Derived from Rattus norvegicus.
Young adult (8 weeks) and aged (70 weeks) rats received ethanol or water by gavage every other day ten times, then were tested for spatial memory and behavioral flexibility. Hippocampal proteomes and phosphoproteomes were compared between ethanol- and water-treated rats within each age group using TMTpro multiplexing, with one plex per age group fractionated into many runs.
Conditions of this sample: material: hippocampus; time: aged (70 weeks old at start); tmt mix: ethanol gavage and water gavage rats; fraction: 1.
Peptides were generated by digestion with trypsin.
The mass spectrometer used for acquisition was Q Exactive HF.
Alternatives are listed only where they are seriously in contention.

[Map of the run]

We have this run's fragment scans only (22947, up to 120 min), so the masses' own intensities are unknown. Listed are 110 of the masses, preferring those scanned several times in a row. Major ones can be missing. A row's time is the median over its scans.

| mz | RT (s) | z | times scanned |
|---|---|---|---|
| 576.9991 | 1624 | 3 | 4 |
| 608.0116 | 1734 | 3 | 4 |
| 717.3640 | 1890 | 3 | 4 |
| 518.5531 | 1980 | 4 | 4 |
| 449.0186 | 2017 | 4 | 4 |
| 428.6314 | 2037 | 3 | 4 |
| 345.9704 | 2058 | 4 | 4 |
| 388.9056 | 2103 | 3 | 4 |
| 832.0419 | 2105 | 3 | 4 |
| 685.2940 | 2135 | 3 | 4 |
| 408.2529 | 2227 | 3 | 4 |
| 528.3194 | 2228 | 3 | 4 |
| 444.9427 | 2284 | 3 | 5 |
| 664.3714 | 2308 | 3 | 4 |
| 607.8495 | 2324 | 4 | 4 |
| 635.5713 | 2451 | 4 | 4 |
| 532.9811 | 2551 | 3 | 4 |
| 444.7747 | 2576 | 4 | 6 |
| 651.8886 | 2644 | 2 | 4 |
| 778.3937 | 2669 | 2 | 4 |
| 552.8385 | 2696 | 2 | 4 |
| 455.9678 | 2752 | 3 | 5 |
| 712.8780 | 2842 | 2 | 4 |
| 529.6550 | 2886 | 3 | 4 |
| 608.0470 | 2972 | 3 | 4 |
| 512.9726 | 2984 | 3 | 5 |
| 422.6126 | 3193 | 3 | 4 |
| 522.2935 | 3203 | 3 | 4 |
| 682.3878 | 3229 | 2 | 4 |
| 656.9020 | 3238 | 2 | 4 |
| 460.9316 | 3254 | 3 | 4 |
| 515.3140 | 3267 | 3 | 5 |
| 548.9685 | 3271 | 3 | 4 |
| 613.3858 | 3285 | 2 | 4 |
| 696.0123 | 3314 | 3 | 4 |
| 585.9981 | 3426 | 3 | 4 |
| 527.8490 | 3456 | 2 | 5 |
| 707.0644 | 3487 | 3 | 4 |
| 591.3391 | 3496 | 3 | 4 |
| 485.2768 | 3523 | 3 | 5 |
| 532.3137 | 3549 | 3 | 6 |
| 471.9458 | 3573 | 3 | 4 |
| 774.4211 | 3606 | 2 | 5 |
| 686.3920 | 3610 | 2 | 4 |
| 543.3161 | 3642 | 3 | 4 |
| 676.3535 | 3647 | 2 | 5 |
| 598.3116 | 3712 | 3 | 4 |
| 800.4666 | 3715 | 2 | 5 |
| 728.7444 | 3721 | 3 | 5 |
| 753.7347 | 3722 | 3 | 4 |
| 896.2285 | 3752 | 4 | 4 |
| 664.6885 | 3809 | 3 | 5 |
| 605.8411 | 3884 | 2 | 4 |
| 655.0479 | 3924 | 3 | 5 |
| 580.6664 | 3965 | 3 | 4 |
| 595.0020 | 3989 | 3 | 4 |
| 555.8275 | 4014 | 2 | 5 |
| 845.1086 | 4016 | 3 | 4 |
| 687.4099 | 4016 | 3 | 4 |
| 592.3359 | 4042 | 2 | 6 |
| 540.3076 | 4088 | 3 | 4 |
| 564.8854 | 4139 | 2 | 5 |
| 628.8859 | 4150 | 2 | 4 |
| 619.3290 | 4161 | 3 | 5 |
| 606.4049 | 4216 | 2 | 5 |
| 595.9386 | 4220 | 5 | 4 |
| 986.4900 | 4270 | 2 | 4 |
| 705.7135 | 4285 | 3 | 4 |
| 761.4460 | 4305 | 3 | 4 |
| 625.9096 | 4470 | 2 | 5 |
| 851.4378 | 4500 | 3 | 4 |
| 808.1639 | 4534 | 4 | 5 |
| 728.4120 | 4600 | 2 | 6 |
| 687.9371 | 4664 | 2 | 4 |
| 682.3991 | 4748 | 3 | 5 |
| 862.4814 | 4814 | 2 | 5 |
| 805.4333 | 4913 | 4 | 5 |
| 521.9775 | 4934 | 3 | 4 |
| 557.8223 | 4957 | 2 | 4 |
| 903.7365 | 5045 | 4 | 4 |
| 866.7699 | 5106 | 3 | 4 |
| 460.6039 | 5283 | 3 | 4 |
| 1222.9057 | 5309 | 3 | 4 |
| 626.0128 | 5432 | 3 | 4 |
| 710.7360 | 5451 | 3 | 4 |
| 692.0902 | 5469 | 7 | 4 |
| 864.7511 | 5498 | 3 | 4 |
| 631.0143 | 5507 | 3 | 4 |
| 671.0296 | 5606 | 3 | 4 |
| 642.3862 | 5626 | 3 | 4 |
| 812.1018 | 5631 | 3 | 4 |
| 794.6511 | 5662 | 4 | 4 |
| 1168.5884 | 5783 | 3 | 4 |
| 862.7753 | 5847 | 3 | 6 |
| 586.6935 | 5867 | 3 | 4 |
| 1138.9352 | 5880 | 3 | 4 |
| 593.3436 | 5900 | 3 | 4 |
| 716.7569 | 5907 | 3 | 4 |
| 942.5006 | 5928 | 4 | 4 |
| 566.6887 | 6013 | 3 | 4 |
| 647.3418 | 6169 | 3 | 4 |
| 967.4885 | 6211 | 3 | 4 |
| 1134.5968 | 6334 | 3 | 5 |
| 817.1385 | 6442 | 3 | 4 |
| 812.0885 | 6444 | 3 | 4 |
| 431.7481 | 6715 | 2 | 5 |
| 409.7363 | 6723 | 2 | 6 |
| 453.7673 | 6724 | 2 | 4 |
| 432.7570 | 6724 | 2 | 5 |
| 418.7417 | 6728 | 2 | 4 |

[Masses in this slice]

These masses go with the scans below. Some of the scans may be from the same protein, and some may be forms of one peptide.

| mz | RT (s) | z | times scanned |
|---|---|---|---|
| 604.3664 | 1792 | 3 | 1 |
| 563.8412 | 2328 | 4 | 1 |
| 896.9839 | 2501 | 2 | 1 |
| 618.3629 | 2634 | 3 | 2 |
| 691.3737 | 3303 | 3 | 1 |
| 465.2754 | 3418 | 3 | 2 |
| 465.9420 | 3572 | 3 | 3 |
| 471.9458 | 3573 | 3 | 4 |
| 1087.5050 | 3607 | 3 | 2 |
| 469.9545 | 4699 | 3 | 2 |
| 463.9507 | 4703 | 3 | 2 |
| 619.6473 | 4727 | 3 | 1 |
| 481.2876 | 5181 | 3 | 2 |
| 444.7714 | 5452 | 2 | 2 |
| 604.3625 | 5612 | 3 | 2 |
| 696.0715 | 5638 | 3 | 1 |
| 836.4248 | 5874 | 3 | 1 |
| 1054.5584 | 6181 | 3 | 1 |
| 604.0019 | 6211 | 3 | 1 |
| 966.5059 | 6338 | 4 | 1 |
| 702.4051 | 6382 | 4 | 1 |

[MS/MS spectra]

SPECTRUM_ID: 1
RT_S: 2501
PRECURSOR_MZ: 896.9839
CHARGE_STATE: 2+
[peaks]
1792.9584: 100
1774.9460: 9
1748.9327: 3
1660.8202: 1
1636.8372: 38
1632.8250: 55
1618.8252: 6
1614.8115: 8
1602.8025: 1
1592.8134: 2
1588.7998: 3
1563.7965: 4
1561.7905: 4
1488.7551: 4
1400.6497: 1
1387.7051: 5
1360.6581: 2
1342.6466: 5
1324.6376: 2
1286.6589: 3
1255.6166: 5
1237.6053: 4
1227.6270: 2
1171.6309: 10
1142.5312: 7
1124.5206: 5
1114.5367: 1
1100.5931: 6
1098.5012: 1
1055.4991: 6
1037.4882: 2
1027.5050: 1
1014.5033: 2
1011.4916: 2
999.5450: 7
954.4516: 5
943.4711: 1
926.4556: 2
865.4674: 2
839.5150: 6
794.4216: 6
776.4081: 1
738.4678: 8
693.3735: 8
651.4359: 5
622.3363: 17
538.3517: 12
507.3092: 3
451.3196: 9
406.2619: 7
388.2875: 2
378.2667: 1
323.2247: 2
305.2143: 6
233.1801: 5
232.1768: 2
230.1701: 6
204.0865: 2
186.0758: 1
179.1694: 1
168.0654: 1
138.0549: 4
Peak labels: 451.3196 is y_1+ +K(tmtpro); 538.3517 is y_2+ +S; 651.4359 is y_3+ +L; 738.4678 is y_4+ +S; 839.5150 is y_5+ +T; 999.5450 is y_6+ +C(cam); 1100.5931 is y_7+ +T; 1171.6309 is y_8+ +A; 1286.6589 is y_9+ +D; 1387.7051 is y_10+ +T; 406.2619 is b_1+ +(tmtpro)-T; 507.3092 is b_2+ +T; 622.3363 is b_3+ +D; 693.3735 is b_4+ +A; 794.4216 is b_5+ +T; 954.4516 is b_6+ +C(cam); 1055.4991 is b_7+ +T; 1142.5312 is b_8+ +S; 1255.6166 is b_9+ +L; 1342.6466 is b_10+ +S; 776.4081 is b_5-H2O+; 1037.4882 is b_7-H2O+; 1124.5206 is b_8-H2O+; 1237.6053 is b_9-H2O+; 1324.6376 is b_10-H2O+; 378.2667 is a_1+; 926.4556 is a_6+; 1027.5050 is a_7+; 1114.5367 is a_8+; 1227.6270 is a_9+; 1792.9584 is prec+; 305.2143 is intact tag
Possible peptides:
  (tmtpro)-TTDATC(cam)TSLSK(tmtpro), 99%

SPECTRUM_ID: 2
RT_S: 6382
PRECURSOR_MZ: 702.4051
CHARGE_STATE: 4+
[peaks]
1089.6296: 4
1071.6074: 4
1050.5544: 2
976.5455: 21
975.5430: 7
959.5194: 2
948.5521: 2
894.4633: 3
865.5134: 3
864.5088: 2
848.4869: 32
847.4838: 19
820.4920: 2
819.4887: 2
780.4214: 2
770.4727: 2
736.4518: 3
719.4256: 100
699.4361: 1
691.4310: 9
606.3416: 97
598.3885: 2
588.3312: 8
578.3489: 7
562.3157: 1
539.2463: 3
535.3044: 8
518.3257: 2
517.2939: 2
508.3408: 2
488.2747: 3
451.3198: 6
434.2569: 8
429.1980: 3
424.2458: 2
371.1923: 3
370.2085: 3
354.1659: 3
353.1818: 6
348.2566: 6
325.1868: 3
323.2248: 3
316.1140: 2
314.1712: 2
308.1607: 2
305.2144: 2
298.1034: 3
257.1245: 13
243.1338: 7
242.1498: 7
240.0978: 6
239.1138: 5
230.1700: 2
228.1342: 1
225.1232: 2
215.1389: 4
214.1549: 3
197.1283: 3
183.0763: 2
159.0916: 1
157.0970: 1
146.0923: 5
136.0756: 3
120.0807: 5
Peak labels: 451.3198 is y_1+ +K(tmtpro); 598.3885 is y_2+ +F; 699.4361 is y_3+ +T; 770.4727 is y_4+ +A; 1071.6074 is y_17++; 518.3257 is b_2+ +(tmtpro)-VN; 780.4214 is b_4+ +FD; 894.4633 is b_5+ +N; 1050.5544 is b_7+ +VG; 120.0807 is immonium F; 136.0756 is immonium Y; 305.2144 is intact tag
Possible peptides:
  (tmtpro)-VNFDNVGLGYLSLLQVATFK(tmtpro), 90%

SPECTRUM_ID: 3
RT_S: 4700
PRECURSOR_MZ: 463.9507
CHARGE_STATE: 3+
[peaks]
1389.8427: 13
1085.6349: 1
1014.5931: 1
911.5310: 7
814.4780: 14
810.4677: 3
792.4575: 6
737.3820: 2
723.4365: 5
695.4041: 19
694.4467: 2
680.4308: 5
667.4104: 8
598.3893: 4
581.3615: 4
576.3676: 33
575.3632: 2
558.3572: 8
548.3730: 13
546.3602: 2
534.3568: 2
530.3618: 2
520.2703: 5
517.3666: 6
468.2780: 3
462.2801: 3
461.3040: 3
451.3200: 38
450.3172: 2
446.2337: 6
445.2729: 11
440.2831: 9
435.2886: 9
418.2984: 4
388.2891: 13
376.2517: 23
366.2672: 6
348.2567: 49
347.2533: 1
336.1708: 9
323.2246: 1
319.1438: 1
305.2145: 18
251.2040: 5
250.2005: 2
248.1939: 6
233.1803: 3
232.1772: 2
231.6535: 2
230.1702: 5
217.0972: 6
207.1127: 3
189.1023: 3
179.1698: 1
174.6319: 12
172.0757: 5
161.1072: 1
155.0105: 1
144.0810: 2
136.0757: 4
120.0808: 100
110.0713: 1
Peak labels: 451.3200 is y_1+ +K(tmtpro); 598.3893 is y_2+ +F; 667.4104 is y_3+ +S(-h2o); 814.4780 is y_4+ +F; 1014.5931 is y_6+ +SL; 376.2517 is b_1+ +(tmtpro)-A; 576.3676 is b_3+ +SL; 723.4365 is b_4+ +F; 792.4575 is b_5+ +S(-h2o); 581.3615 is y_2-NH3+; 445.2729 is b_2-H2O+; 558.3572 is b_3-H2O+; 348.2567 is a_1+; 435.2886 is a_2+; 548.3730 is a_3+; 1389.8427 is prec+; 189.1023 is internal-FS(-h2o)-CO; 217.0972 is internal-FS(-h2o); 120.0808 is immonium F; 305.2145 is intact tag
Possible peptides:
  (tmtpro)-ASLFS(-h2o)FK(tmtpro), 90%

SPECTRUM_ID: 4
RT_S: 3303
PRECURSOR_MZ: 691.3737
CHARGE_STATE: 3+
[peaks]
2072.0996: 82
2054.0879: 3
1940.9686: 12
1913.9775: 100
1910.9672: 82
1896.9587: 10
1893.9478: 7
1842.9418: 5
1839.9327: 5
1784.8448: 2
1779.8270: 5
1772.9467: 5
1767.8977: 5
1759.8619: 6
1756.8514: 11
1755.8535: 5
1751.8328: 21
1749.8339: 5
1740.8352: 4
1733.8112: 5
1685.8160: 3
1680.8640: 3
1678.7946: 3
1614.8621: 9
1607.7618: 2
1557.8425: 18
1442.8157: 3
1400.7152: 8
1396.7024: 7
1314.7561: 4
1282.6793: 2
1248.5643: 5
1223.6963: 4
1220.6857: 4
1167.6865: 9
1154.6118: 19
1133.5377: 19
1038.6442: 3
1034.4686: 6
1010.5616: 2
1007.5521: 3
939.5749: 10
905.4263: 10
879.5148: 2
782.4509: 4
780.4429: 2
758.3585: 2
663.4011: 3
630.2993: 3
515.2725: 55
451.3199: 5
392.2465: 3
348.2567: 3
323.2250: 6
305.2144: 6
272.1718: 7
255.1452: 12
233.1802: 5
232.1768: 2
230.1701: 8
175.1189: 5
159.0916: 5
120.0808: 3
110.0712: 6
Peak labels: 175.1189 is y_1+ +R; 272.1718 is y_2+ +P; 515.2725 is y_4+ +GW; 630.2993 is y_5+ +D; 758.3585 is y_6+ +Q; 905.4263 is y_7+ +F; 1034.4686 is y_8+ +E; 1133.5377 is y_9+ +V; 1248.5643 is y_10+ +D; 1680.8640 is y_11+ +K(tmtpro); 392.2465 is b_1+ +(tmtpro)-S; 939.5749 is b_3+ +K(tmtpro)D; 1038.6442 is b_4+ +V; 1167.6865 is b_5+ +E; 1314.7561 is b_6+ +F; 1442.8157 is b_7+ +Q; 1557.8425 is b_8+ +D; 1614.8621 is b_9+ +G; 255.1452 is y_2-NH3+; 2072.0996 is prec+; 120.0808 is immonium F; 159.0916 is immonium W; 305.2144 is intact tag
Possible peptides:
  (tmtpro)-SK(tmtpro)DVEFQDGWPR, 99%

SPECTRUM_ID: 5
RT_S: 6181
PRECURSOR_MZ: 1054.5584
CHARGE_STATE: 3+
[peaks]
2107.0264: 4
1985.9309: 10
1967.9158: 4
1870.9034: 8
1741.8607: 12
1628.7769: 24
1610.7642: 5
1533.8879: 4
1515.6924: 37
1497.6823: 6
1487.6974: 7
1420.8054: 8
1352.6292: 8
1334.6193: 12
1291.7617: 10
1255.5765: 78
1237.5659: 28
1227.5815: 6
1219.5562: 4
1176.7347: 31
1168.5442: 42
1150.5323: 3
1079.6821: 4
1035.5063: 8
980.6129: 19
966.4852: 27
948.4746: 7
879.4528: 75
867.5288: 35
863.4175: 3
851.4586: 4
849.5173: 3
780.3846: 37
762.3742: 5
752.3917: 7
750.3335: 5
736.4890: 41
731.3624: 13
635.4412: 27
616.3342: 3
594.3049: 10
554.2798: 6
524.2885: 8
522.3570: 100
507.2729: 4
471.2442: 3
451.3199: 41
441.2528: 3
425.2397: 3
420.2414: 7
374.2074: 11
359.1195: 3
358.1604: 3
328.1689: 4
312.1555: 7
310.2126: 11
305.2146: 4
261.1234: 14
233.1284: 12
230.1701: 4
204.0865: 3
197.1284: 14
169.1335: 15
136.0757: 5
Peak labels: 451.3199 is y_1+ +K(tmtpro); 522.3570 is y_2+ +A; 635.4412 is y_3+ +I; 736.4890 is y_4+ +T; 867.5288 is y_5+ +M; 980.6129 is y_6+ +L; 1079.6821 is y_7+ +V; 1176.7347 is y_8+ +P; 1291.7617 is y_9+ +D; 1420.8054 is y_10+ +E; 1533.8879 is y_11+ +L; 420.2414 is b_1+ +(tmtpro)-D; 507.2729 is b_2+ +S; 594.3049 is b_3+ +S; 780.3846 is b_4+ +W; 879.4528 is b_5+ +V; 966.4852 is b_6+ +S; 1168.5442 is b_8+ +SD; 1255.5765 is b_9+ +S; 1352.6292 is b_10+ +P; 1515.6924 is b_11+ +Y; 1628.7769 is b_12+ +L; 1741.8607 is b_13+ +L; 1870.9034 is b_14+ +E; 1985.9309 is b_15+ +D; 849.5173 is y_5-H2O+; 762.3742 is b_4-H2O+; 948.4746 is b_6-H2O+; 1035.5063 is b_7-H2O+; 1150.5323 is b_8-H2O+; 1237.5659 is b_9-H2O+; 1334.6193 is b_10-H2O+; 1497.6823 is b_11-H2O+; 1610.7642 is b_12-H2O+; 1967.9158 is b_15-H2O+; 752.3917 is a_4+; 851.4586 is a_5+; 1227.5815 is a_9+; 1487.6974 is a_11+; 169.1335 is internal-PV-CO; 197.1284 is internal-PV; 233.1284 is internal-PY-CO; 261.1234 is internal-PY; 310.2126 is internal-PVL; 312.1555 is internal-DPV; 358.1604 is internal-LED; 374.2074 is internal-PYL; 425.2397 is internal-DPVL; 441.2528 is internal-PVLM; 471.2442 is internal-LLED; 616.3342 is internal-PYLLE; 731.3624 is internal-PYLLED; 136.0757 is immonium Y; 305.2146 is intact tag
Possible peptides:
  (tmtpro)-DSSWVSSDSPYLLEDPVLMTIAK(tmtpro), 99%

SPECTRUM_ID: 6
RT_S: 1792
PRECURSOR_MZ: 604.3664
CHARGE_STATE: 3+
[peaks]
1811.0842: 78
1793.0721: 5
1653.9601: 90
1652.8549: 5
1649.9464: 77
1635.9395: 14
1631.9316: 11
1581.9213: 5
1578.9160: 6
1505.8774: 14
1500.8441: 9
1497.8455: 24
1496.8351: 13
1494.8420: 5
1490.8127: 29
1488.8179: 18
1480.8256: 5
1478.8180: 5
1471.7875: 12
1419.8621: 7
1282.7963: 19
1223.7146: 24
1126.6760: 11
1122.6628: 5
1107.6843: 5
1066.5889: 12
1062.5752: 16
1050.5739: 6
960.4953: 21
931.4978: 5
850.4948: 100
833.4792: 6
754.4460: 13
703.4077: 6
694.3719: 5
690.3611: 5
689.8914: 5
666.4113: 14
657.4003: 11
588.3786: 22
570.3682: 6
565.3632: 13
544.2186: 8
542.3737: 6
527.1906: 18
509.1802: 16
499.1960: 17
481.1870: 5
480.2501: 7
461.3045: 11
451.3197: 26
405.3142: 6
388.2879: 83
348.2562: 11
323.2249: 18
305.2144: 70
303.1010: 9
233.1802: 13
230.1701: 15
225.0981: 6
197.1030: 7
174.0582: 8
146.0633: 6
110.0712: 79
Peak labels: 451.3197 is y_1+ +K(tmtpro); 588.3786 is y_2+ +H; 703.4077 is y_3+ +D; 1223.7146 is b_5+; 570.3682 is y_2-H2O+; 1811.0842 is prec+; 110.0712 is immonium H; 305.2144 is intact tag
Possible peptides:
  (tmtpro)-EK(tmtpro)LEDHK(tmtpro), 90%

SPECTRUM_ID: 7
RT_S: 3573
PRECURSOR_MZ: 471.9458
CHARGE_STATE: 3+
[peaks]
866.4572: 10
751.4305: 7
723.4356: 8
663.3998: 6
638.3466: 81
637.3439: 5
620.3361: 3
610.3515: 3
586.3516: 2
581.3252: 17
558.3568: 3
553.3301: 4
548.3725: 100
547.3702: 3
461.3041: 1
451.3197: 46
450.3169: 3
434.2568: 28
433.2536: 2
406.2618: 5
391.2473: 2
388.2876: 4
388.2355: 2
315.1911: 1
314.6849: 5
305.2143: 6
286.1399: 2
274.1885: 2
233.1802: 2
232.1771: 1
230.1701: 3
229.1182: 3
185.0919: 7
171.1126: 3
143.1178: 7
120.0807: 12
Peak labels: 451.3197 is y_1+ +K(tmtpro); 548.3725 is y_2+ +P; 663.3998 is y_3+ +D; 434.2568 is b_1+ +(tmtpro)-E; 581.3252 is b_2+ +F; 638.3466 is b_3+ +G; 751.4305 is b_4+ +I; 866.4572 is b_5+ +D; 620.3361 is b_3-H2O+; 406.2618 is a_1+; 553.3301 is a_2+; 610.3515 is a_3+; 723.4356 is a_4+; 143.1178 is internal-GI-CO; 171.1126 is internal-GI; 229.1182 is internal-ID; 286.1399 is internal-GID; 120.0807 is immonium F; 305.2143 is intact tag
Possible peptides:
  (tmtpro)-EFGIDPK(tmtpro), 99%

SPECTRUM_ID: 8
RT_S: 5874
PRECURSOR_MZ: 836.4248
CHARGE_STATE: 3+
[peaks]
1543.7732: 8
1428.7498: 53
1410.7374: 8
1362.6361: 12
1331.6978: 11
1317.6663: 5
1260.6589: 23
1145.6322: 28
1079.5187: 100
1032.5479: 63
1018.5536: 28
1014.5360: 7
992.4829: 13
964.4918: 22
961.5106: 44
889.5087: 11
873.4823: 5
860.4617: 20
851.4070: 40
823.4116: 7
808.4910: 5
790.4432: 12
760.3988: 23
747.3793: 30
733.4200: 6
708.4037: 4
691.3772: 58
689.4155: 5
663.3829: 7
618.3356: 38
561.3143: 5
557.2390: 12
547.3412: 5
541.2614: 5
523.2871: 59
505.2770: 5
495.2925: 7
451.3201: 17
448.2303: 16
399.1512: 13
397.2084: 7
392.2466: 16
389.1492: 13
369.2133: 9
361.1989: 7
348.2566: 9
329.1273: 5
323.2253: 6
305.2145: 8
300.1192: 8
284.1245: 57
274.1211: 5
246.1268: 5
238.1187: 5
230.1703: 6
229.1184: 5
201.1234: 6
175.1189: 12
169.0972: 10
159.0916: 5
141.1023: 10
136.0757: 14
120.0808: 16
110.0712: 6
Peak labels: 175.1189 is y_1+ +R; 361.1989 is y_2+ +W; 448.2303 is y_3+ +S; 561.3143 is y_4+ +I; 618.3356 is y_5+ +G; 747.3793 is y_6+ +E; 860.4617 is y_7+ +L; 961.5106 is y_8+ +T; 1032.5479 is y_9+ +A; 1145.6322 is y_10+ +I; 1260.6589 is y_11+ +D; 1331.6978 is y_12+ +A; 1428.7498 is y_13+ +P; 1543.7732 is y_14+ +D; 392.2466 is b_1+ +(tmtpro)-S; 523.2871 is b_2+ +M; 691.3772 is b_4+ +PA; 851.4070 is b_5+ +C(cam); 964.4918 is b_6+ +L; 1079.5187 is b_7+ +D; 1362.6361 is b_10+ +PAD; 1014.5360 is y_9-H2O+; 1410.7374 is y_13-H2O+; 505.2770 is b_2-H2O+; 495.2925 is a_2+; 663.3829 is a_4+; 823.4116 is a_5+; 141.1023 is internal-PA-CO; 169.0972 is internal-PA; 201.1234 is internal-IS; 229.1184 is internal-LD; 246.1268 is internal-C(cam)L-CO; 274.1211 is internal-C(cam)L; 284.1245 is internal-DPA; 329.1273 is internal-PAC(cam); 389.1492 is internal-C(cam)LD; 397.2084 is internal-LDPA; 399.1512 is internal-DPAD; 557.2390 is internal-PAC(cam)LD; 159.0916 is immonium W; 305.2145 is intact tag
Possible peptides:
  (tmtpro)-SMPAC(cam)LDPADIATLEGISWR, 99%

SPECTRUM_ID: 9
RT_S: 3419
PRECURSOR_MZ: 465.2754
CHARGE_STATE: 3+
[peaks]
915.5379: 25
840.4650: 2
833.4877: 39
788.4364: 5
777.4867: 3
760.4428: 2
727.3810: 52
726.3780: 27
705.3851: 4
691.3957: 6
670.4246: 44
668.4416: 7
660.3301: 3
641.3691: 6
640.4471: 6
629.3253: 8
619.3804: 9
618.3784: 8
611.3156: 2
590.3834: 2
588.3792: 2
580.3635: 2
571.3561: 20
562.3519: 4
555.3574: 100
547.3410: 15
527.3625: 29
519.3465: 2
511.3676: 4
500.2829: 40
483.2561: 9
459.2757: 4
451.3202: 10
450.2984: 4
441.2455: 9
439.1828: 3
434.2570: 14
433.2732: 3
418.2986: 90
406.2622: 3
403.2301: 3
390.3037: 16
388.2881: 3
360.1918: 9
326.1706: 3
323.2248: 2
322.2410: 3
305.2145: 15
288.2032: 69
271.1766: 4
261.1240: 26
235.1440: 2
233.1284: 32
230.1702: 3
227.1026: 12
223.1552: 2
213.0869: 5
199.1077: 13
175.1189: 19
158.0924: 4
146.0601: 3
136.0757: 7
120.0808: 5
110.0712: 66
Peak labels: 175.1189 is y_1+ +R; 288.2032 is y_2+ +L; 403.2301 is y_3+ +D; 500.2829 is y_4+ +P; 629.3253 is y_5+ +E; 726.3780 is y_6+ +P; 418.2986 is b_1+ +(tmtpro)-I; 555.3574 is b_2+ +H; 668.4416 is b_3+ +I; 158.0924 is y_1-NH3+; 271.1766 is y_2-NH3+; 483.2561 is y_4-NH3+; 611.3156 is y_5-H2O+; 390.3037 is a_1+; 527.3625 is a_2+; 640.4471 is a_3+; 459.2757 is prec-H2O+++; 199.1077 is internal-PE-CO; 213.0869 is internal-PD; 227.1026 is internal-PE; 326.1706 is internal-PDL; 439.1828 is internal-PEPD; 110.0712 is immonium H; 305.2145 is intact tag
Possible peptides:
  (tmtpro)-IHIPEPDLR, 99%

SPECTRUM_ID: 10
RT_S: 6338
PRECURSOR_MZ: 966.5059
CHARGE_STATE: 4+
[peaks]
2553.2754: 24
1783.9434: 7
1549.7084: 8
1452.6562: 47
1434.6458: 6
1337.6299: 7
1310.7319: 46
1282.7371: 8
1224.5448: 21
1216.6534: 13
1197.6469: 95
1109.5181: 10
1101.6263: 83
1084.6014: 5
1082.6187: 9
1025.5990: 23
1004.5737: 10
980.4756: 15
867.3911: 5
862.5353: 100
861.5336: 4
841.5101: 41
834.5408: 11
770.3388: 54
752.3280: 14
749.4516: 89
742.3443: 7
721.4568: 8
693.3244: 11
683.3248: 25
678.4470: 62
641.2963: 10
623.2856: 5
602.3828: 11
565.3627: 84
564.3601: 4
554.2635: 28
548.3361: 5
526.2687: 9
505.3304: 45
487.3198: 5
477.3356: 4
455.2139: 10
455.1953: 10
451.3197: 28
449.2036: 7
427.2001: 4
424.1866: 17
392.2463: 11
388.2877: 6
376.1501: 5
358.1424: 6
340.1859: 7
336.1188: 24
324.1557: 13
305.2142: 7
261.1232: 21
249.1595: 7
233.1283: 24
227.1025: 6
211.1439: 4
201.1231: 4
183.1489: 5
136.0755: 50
Peak labels: 451.3197 is y_1+ +K(tmtpro); 565.3627 is y_2+ +N; 678.4470 is y_3+ +I; 841.5101 is y_4+ +Y; 1004.5737 is y_5+ +Y; 1101.6263 is y_6+ +P; 1216.6534 is y_7+ +D; 1783.9434 is y_12+; 2553.2754 is y_19+; 392.2463 is b_1+ +(tmtpro)-S; 505.3304 is b_2+ +L; 602.3828 is b_3+ +P; 749.4516 is b_4+ +F; 862.5353 is b_5+ +I; 1025.5990 is b_6+ +Y; 1082.6187 is b_7+ +G; 1197.6469 is b_8+ +D; 1310.7319 is b_9+ +I; 548.3361 is y_2-NH3+; 1084.6014 is y_6-NH3+; 487.3198 is b_2-H2O+; 477.3356 is a_2+; 721.4568 is a_4+; 834.5408 is a_5+; 1282.7371 is a_9+; 183.1489 is internal-LP-CO; 211.1439 is internal-LP; 227.1025 is internal-PE; 233.1283 is internal-PY-CO; 261.1232 is internal-PY; 324.1557 is internal-PPE; 336.1188 is internal-YGD; 340.1859 is internal-EPL; 358.1424 is internal-PEM; 376.1501 is internal-DPY; 424.1866 is internal-PYY; 449.2036 is internal-IYGD; 455.1953 is internal-PPEM; 455.2139 is internal-PLED; 554.2635 is internal-YYIN; 641.2963 is internal-PPEMVS; 683.3248 is internal-PLEDLD; 693.3244 is internal-PFIYGD; 136.0755 is immonium Y; 305.2142 is intact tag
Possible peptides:
  (tmtpro)-SLPFIYGDIPPEMVSEPLEDLDPYYINK(tmtpro), 99%

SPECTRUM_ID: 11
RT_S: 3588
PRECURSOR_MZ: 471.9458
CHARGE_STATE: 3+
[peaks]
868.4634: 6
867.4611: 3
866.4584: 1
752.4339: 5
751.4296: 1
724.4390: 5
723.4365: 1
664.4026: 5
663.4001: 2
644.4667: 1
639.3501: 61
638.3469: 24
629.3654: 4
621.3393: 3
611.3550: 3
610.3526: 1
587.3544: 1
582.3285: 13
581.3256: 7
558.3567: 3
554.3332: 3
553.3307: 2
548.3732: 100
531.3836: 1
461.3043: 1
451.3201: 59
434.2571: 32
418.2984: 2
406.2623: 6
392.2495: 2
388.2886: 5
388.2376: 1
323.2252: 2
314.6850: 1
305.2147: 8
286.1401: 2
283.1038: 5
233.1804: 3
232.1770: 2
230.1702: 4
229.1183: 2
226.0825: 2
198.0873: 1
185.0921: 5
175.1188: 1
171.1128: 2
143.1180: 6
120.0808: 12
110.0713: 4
Same precursor as scan 7 and at about the same time. Recurring here: that scan's b_1+, b_2+, b_3+, b_4+, b_5+, y_1+, y_2+ and y_3+.
Peak labels: 451.3201 is y_1+ +K(tmtpro); 548.3732 is y_2+ +P; 663.4001 is y_3+ +D; 434.2571 is b_1+ +(tmtpro)-E; 581.3256 is b_2+ +F; 638.3469 is b_3+ +G; 751.4296 is b_4+ +I; 866.4584 is b_5+ +D; 406.2623 is a_1+; 553.3307 is a_2+; 610.3526 is a_3+; 723.4365 is a_4+; 143.1180 is internal-GI-CO; 171.1128 is internal-GI; 229.1183 is internal-ID; 286.1401 is internal-GID; 120.0808 is immonium F; 305.2147 is intact tag
Possible peptides:
  (tmtpro)-EFGIDPK(tmtpro), 99%

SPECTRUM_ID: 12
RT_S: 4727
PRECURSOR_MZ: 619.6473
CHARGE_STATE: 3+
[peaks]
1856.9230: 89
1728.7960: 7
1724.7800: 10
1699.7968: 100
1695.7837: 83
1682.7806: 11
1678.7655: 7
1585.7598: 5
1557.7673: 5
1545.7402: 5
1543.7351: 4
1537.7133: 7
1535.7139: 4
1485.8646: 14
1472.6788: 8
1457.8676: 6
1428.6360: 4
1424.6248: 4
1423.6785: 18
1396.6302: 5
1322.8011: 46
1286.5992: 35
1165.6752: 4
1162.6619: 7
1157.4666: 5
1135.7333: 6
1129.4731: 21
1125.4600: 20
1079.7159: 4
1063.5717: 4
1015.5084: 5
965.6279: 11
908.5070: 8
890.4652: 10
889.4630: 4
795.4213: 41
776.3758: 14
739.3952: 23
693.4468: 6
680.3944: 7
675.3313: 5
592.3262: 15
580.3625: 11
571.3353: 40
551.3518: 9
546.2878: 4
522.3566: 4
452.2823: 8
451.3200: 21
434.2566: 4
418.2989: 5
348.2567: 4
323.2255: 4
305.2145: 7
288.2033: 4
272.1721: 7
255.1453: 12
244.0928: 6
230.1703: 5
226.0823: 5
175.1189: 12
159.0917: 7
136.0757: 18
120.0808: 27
Peak labels: none made
Possible peptides: not identified

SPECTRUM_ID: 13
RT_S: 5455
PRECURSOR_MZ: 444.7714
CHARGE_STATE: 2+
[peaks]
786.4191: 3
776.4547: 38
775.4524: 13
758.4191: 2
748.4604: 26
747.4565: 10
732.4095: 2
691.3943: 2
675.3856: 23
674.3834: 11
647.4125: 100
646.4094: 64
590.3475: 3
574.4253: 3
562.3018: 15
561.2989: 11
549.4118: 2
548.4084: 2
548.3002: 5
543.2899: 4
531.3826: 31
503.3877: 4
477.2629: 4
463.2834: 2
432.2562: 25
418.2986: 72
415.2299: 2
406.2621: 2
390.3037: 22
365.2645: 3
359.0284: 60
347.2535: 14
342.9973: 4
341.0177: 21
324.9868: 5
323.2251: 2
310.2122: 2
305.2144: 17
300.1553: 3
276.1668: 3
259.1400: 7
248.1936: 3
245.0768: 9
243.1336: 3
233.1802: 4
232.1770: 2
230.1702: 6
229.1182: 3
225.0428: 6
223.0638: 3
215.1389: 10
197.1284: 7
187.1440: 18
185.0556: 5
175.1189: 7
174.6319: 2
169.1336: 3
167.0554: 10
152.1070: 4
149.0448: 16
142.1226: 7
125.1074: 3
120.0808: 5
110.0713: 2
Peak labels: none made
Possible peptides: none found

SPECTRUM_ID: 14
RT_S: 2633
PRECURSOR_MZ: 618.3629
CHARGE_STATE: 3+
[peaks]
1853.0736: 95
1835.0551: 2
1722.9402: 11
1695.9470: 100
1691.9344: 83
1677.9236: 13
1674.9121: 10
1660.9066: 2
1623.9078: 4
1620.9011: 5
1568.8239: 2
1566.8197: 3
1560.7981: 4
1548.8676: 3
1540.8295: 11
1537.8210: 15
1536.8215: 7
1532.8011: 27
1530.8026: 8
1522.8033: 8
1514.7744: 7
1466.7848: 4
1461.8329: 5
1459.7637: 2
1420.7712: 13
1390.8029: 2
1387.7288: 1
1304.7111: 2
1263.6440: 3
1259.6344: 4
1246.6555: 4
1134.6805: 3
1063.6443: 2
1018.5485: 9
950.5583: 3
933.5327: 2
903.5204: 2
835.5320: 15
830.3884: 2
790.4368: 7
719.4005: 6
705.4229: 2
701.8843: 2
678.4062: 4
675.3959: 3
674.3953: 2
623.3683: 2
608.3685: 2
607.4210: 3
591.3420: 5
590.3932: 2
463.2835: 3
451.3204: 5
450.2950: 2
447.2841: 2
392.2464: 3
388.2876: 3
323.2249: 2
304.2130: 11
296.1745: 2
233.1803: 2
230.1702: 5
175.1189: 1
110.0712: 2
Peak labels: 451.3204 is y_1+ +K(tmtpro); 607.4210 is y_2+ +R; 304.2130 is y_2++; 835.5320 is y_4+ +LD; 950.5583 is y_5+ +D; 1063.6443 is y_6+ +L; 1134.6805 is y_7+ +A; 1390.8029 is y_9+ +QQ; 1461.8329 is y_10+ +A; 392.2464 is b_1+ +(tmtpro)-S; 463.2835 is b_2+ +A; 591.3420 is b_3+ +Q; 719.4005 is b_4+ +Q; 790.4368 is b_5+ +A; 903.5204 is b_6+ +L; 1018.5485 is b_7+ +D; 1246.6555 is b_9+ +LD; 701.8843 is b_10++ +R; 590.3932 is y_2-NH3+; 705.4229 is y_3-NH3+; 933.5327 is y_5-NH3+; 1853.0736 is prec+
Possible peptides:
  (tmtpro)-SAQQALDLDRK(tmtpro), 99%

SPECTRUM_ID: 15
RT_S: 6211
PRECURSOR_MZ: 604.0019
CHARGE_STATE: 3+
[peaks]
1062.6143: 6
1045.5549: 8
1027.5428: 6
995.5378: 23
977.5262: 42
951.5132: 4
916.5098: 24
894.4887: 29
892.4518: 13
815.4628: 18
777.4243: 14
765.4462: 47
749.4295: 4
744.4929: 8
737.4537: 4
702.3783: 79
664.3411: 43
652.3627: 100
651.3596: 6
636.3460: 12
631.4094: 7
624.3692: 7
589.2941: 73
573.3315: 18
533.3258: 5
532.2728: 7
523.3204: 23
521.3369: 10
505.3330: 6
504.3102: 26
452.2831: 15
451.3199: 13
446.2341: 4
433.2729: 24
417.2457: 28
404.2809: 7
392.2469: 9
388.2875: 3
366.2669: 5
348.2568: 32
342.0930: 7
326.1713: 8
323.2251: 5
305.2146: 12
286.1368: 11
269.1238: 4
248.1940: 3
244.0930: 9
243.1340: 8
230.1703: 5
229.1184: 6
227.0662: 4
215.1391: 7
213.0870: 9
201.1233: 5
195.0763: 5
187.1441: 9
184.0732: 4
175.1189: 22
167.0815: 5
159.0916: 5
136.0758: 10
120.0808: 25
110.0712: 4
Peak labels: 175.1189 is y_1+ +R; 417.2457 is y_3+ +IE; 532.2728 is y_4+ +D; 589.2941 is y_5+ +G; 702.3783 is y_6+ +L; 815.4628 is y_7+ +I; 916.5098 is y_8+ +T; 1045.5549 is y_9+ +E; 452.2831 is b_1+ +(tmtpro)-F; 523.3204 is b_2+ +A; 652.3627 is b_3+ +E; 765.4462 is b_4+ +L; 894.4887 is b_5+ +E; 995.5378 is b_6+ +T; 1027.5428 is y_9-H2O+; 977.5262 is b_6-H2O+; 624.3692 is a_3+; 737.4537 is a_4+; 187.1441 is internal-TI-CO; 201.1233 is internal-DI-CO; 215.1391 is internal-TI; 229.1184 is internal-DI; 243.1340 is internal-EL; 120.0808 is immonium F; 305.2146 is intact tag
Possible peptides:
  (tmtpro)-FAELETILGDIER, 99%

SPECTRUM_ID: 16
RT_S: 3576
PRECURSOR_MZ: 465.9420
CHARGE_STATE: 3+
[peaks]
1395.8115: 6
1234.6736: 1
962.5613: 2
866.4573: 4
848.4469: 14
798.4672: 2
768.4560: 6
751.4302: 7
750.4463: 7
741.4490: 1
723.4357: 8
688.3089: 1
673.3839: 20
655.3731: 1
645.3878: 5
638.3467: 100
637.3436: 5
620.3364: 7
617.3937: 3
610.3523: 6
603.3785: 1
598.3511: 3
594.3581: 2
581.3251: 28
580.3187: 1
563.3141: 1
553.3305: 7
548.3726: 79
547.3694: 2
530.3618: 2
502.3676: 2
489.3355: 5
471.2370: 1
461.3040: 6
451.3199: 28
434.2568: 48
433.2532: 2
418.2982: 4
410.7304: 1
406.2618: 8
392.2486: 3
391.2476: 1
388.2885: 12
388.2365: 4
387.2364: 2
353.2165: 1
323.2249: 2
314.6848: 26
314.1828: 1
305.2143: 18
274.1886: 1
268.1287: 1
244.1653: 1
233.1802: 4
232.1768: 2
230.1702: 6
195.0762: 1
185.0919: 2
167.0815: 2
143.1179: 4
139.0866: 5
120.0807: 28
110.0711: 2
Compared with scan 7, this peptide measures about 18.01 Da lighter. Shared peaks include scan 7's b_1+, b_2+, b_3+, b_4+, y_1+ and y_2+. Moved by the same mass: that scan's b_5+ to 848.4469, y_3+ to 645.3878.
Peak labels: 451.3199 is y_1+ +K(tmtpro); 548.3726 is y_2+ +P; 645.3878 is y_3+ +D(-h2o); 962.5613 is y_6+ +FGI; 434.2568 is b_1+ +(tmtpro)-E; 581.3251 is b_2+ +F; 638.3467 is b_3+ +G; 751.4302 is b_4+ +I; 848.4469 is b_5+ +D(-h2o); 530.3618 is y_2-H2O+; 314.6848 is y_3-NH3++; 741.4490 is y_4-NH3+; 798.4672 is y_5-NH3+; 563.3141 is b_2-H2O+; 620.3364 is b_3-H2O+; 406.2618 is a_1+; 553.3305 is a_2+; 610.3523 is a_3+; 723.4357 is a_4+; 1395.8115 is prec+; 167.0815 is internal-D(-h2o)P-CO; 195.0762 is internal-D(-h2o)P; 268.1287 is internal-GID(-h2o); 120.0807 is immonium F; 305.2143 is intact tag
Possible peptides:
  (tmtpro)-EFGID(-h2o)PK(tmtpro), 90%

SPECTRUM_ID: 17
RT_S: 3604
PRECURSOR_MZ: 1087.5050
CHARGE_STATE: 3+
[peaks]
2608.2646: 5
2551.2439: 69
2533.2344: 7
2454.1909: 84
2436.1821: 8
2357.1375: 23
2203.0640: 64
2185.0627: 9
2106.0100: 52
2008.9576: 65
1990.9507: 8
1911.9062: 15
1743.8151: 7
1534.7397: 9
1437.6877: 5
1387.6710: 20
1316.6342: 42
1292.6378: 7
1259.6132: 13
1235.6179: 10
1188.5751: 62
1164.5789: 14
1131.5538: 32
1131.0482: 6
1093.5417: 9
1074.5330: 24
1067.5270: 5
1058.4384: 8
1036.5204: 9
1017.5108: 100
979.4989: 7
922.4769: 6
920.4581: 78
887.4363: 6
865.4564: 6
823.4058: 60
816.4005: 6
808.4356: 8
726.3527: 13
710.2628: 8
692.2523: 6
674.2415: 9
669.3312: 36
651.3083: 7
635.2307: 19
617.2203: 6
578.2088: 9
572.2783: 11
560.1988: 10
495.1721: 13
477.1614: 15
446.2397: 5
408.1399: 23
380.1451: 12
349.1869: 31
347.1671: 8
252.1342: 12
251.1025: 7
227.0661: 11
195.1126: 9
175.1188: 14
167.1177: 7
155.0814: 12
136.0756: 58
Peak labels: 175.1188 is y_1+ +R; 347.1671 is y_3+ +GD; 572.2783 is y_6+ +PGA; 669.3312 is y_7+ +P; 726.3527 is y_8+ +G; 823.4058 is y_9+ +P; 920.4581 is y_10+ +P; 1017.5108 is y_11+ +P; 1074.5330 is y_12+ +G; 1131.5538 is y_13+ +G; 1188.5751 is y_14+ +G; 1259.6132 is y_15+ +A; 1316.6342 is y_16+ +G; 1387.6710 is y_17+ +A; 1743.8151 is y_23+; 1911.9062 is y_25+ +PA; 2008.9576 is y_26+ +P; 2106.0100 is y_27+ +P; 2203.0640 is y_28+ +P; 2357.1375 is y_30+ +PG; 2454.1909 is y_31+ +P; 2551.2439 is y_32+ +P; 2608.2646 is y_33+ +G; 408.1399 is b_3+ +(ac)-SDY; 495.1721 is b_4+ +S; 710.2628 is b_7+ +TGG; 1058.4384 is b_11+; 1990.9507 is y_26-H2O+; 2185.0627 is y_28-H2O+; 2436.1821 is y_31-H2O+; 2533.2344 is y_32-H2O+; 227.0661 is b_2-H2O+; 477.1614 is b_4-H2O+; 578.2088 is b_5-H2O+; 635.2307 is b_6-H2O+; 692.2523 is b_7-H2O+; 380.1451 is a_3+; 155.0814 is internal-GP; 167.1177 is internal-PP-CO; 195.1126 is internal-PP; 251.1025 is internal-YS; 252.1342 is internal-GPP; 349.1869 is internal-GPPP; 446.2397 is internal-PPPGP; 136.0756 is immonium Y
Possible peptides:
  (ac)-SDYSTGGPPPGPPPPAGGGGGAAGAGGGPPPGPPGAGDR, 99%

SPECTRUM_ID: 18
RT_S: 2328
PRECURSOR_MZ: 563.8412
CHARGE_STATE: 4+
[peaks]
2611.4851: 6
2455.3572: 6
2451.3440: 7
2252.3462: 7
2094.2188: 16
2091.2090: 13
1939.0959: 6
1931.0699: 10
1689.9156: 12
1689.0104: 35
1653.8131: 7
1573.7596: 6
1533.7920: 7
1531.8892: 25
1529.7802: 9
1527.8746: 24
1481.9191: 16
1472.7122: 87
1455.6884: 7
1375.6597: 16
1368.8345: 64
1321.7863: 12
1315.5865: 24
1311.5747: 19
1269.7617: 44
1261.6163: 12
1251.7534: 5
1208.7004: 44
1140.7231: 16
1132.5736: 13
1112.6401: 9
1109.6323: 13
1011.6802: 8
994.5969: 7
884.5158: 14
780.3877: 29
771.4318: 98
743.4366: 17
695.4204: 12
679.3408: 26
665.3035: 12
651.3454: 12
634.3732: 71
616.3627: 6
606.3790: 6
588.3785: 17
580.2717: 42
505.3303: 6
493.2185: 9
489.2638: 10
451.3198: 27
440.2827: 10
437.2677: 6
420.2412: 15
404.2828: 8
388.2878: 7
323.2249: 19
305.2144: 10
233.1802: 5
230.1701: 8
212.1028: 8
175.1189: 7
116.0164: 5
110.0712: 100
Peak labels: 451.3198 is y_1+ +K(tmtpro); 1011.6802 is y_3+ +QK(tmtpro); 1140.7231 is y_4+ +E; 1269.7617 is y_5+ +E; 1368.8345 is y_6+ +V; 1481.9191 is y_7+ +I; 404.2828 is b_1+ +(tmtpro)-V; 505.3303 is b_2+ +T; 634.3732 is b_3+ +E; 771.4318 is b_4+ +H; 884.5158 is b_5+ +I; 1251.7534 is y_5-H2O+; 616.3627 is b_3-H2O+; 606.3790 is a_3+; 743.4366 is a_4+; 2252.3462 is prec+; 110.0712 is immonium H; 305.2144 is intact tag
Possible peptides:
  (tmtpro)-VTEHIVEEQK(tmtpro)K(tmtpro), 99%

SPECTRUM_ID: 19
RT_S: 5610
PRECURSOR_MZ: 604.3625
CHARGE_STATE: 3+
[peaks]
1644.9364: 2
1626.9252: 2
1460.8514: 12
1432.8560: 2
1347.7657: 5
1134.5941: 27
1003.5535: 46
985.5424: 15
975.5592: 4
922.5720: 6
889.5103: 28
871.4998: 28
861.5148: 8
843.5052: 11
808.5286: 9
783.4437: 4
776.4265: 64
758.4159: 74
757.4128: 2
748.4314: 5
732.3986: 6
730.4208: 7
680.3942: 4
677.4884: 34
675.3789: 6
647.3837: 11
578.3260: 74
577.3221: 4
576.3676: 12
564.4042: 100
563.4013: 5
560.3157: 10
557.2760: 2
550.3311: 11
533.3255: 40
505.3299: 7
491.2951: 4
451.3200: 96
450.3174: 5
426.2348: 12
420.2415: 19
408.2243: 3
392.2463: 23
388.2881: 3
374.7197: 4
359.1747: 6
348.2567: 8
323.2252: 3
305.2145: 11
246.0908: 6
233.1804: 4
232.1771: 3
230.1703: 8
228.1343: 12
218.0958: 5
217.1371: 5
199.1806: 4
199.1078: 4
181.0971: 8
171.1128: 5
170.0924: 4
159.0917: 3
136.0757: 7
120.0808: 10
Peak labels: 451.3200 is y_1+ +K(tmtpro); 564.4042 is y_2+ +I; 677.4884 is y_3+ +L; 808.5286 is y_4+ +M; 922.5720 is y_5+ +N; 392.2463 is b_1+ +(tmtpro)-S; 578.3260 is b_2+ +W; 675.3789 is b_3+ +P; 776.4265 is b_4+ +T; 889.5103 is b_5+ +L; 1003.5535 is b_6+ +N; 1134.5941 is b_7+ +M; 560.3157 is b_2-H2O+; 758.4159 is b_4-H2O+; 871.4998 is b_5-H2O+; 985.5424 is b_6-H2O+; 550.3311 is a_2+; 647.3837 is a_3+; 748.4314 is a_4+; 861.5148 is a_5+; 975.5592 is a_6+; 171.1128 is internal-PT-CO; 181.0971 is internal-PT-H2O; 199.1078 is internal-PT; 218.0958 is internal-NM-CO; 228.1343 is internal-LN; 246.0908 is internal-NM; 359.1747 is internal-LNM; 426.2348 is internal-PTLN; 557.2760 is internal-PTLNM; 159.0917 is immonium W; 305.2145 is intact tag
Possible peptides:
  (tmtpro)-SWPTLNMLIK(tmtpro), 99%

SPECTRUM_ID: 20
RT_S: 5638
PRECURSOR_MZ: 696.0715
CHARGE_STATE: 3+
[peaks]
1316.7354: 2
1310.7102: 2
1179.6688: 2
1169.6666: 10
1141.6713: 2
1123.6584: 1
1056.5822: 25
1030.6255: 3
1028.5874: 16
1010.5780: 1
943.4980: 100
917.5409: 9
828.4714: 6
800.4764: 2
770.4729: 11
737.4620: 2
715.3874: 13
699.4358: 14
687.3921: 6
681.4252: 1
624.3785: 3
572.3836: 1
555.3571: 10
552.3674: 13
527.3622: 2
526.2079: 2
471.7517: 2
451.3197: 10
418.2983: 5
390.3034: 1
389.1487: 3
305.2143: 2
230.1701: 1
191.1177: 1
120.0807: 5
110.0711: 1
Peak labels: 451.3197 is y_1+ +K(tmtpro); 552.3674 is y_2+ +T; 699.4358 is y_3+ +F; 770.4729 is y_4+ +A; 917.5409 is y_5+ +F; 1030.6255 is y_6+ +L; 418.2983 is b_1+ +(tmtpro)-I; 555.3571 is b_2+ +H; 715.3874 is b_3+ +C(cam); 828.4714 is b_4+ +L; 943.4980 is b_5+ +D; 1056.5822 is b_6+ +I; 1169.6666 is b_7+ +L; 1316.7354 is b_8+ +F; 681.4252 is y_3-H2O+; 390.3034 is a_1+; 527.3622 is a_2+; 687.3921 is a_3+; 800.4764 is a_4+; 1028.5874 is a_6+; 1141.6713 is a_7+; 389.1487 is internal-C(cam)LD; 526.2079 is internal-HC(cam)LD; 110.0711 is immonium H; 120.0807 is immonium F; 305.2143 is intact tag
Possible peptides:
  (tmtpro)-IHC(cam)LDILFAFTK(tmtpro), 99%

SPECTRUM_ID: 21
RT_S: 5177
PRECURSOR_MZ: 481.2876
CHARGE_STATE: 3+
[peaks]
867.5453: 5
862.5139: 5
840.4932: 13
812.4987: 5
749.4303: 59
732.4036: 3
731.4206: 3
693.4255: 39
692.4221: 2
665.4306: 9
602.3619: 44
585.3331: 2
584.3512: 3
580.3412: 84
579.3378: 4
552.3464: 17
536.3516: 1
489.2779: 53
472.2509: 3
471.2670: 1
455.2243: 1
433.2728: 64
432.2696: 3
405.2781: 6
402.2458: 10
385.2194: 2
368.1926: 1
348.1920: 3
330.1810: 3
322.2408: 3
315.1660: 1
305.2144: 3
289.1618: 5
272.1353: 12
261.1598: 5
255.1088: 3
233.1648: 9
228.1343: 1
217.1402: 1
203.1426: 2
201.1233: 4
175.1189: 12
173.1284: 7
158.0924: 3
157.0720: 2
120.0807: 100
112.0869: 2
Peak labels: 175.1189 is y_1+ +R; 289.1618 is y_2+ +N; 402.2458 is y_3+ +I; 489.2779 is y_4+ +S; 602.3619 is y_5+ +L; 749.4303 is y_6+ +F; 862.5139 is y_7+ +L; 433.2728 is b_1+ +(tmtpro)-Q; 580.3412 is b_2+ +F; 693.4255 is b_3+ +L; 840.4932 is b_4+ +F; 158.0924 is y_1-NH3+; 272.1353 is y_2-NH3+; 385.2194 is y_3-NH3+; 471.2670 is y_4-H2O+; 472.2509 is y_4-NH3+; 584.3512 is y_5-H2O+; 585.3331 is y_5-NH3+; 731.4206 is y_6-H2O+; 732.4036 is y_6-NH3+; 405.2781 is a_1+; 552.3464 is a_2+; 665.4306 is a_3+; 812.4987 is a_4+; 173.1284 is internal-LS-CO; 201.1233 is internal-LS; 228.1343 is internal-IN; 233.1648 is internal-FL-CO; 261.1598 is internal-FL; 315.1660 is internal-SIN; 330.1810 is internal-FLS-H2O; 348.1920 is internal-FLS; 112.0869 is immonium R-NH3; 120.0807 is immonium F; 305.2144 is intact tag
Possible peptides:
  (tmtpro)-QFLFLSINR, 99%

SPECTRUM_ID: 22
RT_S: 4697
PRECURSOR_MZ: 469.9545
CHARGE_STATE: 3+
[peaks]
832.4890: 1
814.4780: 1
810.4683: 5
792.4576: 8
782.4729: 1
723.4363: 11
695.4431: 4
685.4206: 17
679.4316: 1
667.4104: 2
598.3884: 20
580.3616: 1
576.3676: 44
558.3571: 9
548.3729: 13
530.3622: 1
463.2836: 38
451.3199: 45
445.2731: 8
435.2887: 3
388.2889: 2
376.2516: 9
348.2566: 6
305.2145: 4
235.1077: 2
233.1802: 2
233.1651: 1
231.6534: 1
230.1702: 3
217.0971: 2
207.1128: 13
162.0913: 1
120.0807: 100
Against scan 3, the neutral mass is about 18.01 Da heavier. Shared peaks include that scan's b_1+, b_3+, b_4+, y_1+ and y_2+. Shifted by that mass: that scan's b_5+ to 810.4683, y_3+ to 685.4206, y_4+ to 832.4890.
Peak labels: 451.3199 is y_1+ +K(tmtpro); 598.3884 is y_2+ +F; 685.4206 is y_3+ +S; 832.4890 is y_4+ +F; 376.2516 is b_1+ +(tmtpro)-A; 463.2836 is b_2+ +S; 576.3676 is b_3+ +L; 723.4363 is b_4+ +F; 810.4683 is b_5+ +S; 667.4104 is y_3-H2O+; 814.4780 is y_4-H2O+; 445.2731 is b_2-H2O+; 558.3571 is b_3-H2O+; 792.4576 is b_5-H2O+; 348.2566 is a_1+; 435.2887 is a_2+; 548.3729 is a_3+; 695.4431 is a_4+; 782.4729 is a_5+; 207.1128 is internal-FS-CO; 217.0971 is internal-FS-H2O; 235.1077 is internal-FS; 120.0807 is immonium F; 305.2145 is intact tag
Possible peptides:
  (tmtpro)-ASLFSFK(tmtpro), 99%

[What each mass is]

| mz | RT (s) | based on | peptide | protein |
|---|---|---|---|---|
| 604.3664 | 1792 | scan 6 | (tmtpro)-EK(tmtpro)LEDHK(tmtpro) | Sipa1l3 |
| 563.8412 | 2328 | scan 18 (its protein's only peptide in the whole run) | (tmtpro)-VTEHIVEEQK(tmtpro)K(tmtpro) | Ttc3 (rests on one peptide) |
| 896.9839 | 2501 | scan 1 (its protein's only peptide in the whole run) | (tmtpro)-TTDATC(cam)TSLSK(tmtpro) | Fbxl20 (rests on one peptide) |
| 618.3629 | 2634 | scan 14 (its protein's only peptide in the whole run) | (tmtpro)-SAQQALDLDRK(tmtpro) | Sart3 (rests on one peptide) |
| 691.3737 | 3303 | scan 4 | (tmtpro)-SK(tmtpro)DVEFQDGWPR | Sipa1l3 |
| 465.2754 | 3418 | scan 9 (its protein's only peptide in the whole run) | (tmtpro)-IHIPEPDLR | Foxk1 (rests on one peptide) |
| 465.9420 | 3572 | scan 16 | (tmtpro)-EFGID(-h2o)PK(tmtpro) | Gpi |
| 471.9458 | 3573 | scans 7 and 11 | (tmtpro)-EFGIDPK(tmtpro) | Gpi |
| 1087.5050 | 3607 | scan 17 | (ac)-SDYSTGGPPPGPPPPAGGGGGAAGAGGGPPPGPPGAGDR | Khsrp |
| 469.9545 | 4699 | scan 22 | (tmtpro)-ASLFSFK(tmtpro) | a variant or close relative of Scn2a |
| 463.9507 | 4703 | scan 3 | (tmtpro)-ASLFS(-h2o)FK(tmtpro) | a variant or close relative of Scn2a |
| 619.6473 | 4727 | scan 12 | no label | - |
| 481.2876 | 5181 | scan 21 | (tmtpro)-QFLFLSINR | Alg2 |
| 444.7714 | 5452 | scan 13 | no label | - |
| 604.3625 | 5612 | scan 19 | (tmtpro)-SWPTLNMLIK(tmtpro) | Scn2a (or a close relative) |
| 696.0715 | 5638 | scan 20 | (tmtpro)-IHC(cam)LDILFAFTK(tmtpro) | Scn2a (or a close relative) |
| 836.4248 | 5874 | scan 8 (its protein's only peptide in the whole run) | (tmtpro)-SMPAC(cam)LDPADIATLEGISWR | Fhip2b (rests on one peptide) |
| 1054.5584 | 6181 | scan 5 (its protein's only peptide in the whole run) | (tmtpro)-DSSWVSSDSPYLLEDPVLMTIAK(tmtpro) | Akr1c15 (rests on one peptide) |
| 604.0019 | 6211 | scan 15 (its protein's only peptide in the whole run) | (tmtpro)-FAELETILGDIER | Crnkl1 (rests on one peptide) |
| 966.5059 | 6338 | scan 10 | (tmtpro)-SLPFIYGDIPPEMVSEPLEDLDPYYINK(tmtpro) | Scn2a |
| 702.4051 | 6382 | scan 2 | (tmtpro)-VNFDNVGLGYLSLLQVATFK(tmtpro) | Scn2a (or a close relative) |

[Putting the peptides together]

- Scans 2, 3, 10, 19, 20 and 22: 5 peptides of Sodium channel protein type 2 subunit alpha (Scn2a, P04775) or of its close relatives.
- Scans 4 and 6: 2 peptides of Signal-induced proliferation-associated 1 like 3 (Sipa1l3, F1LYG2). These scans cover residues 140-151 and 527-533 of its 1776 residues.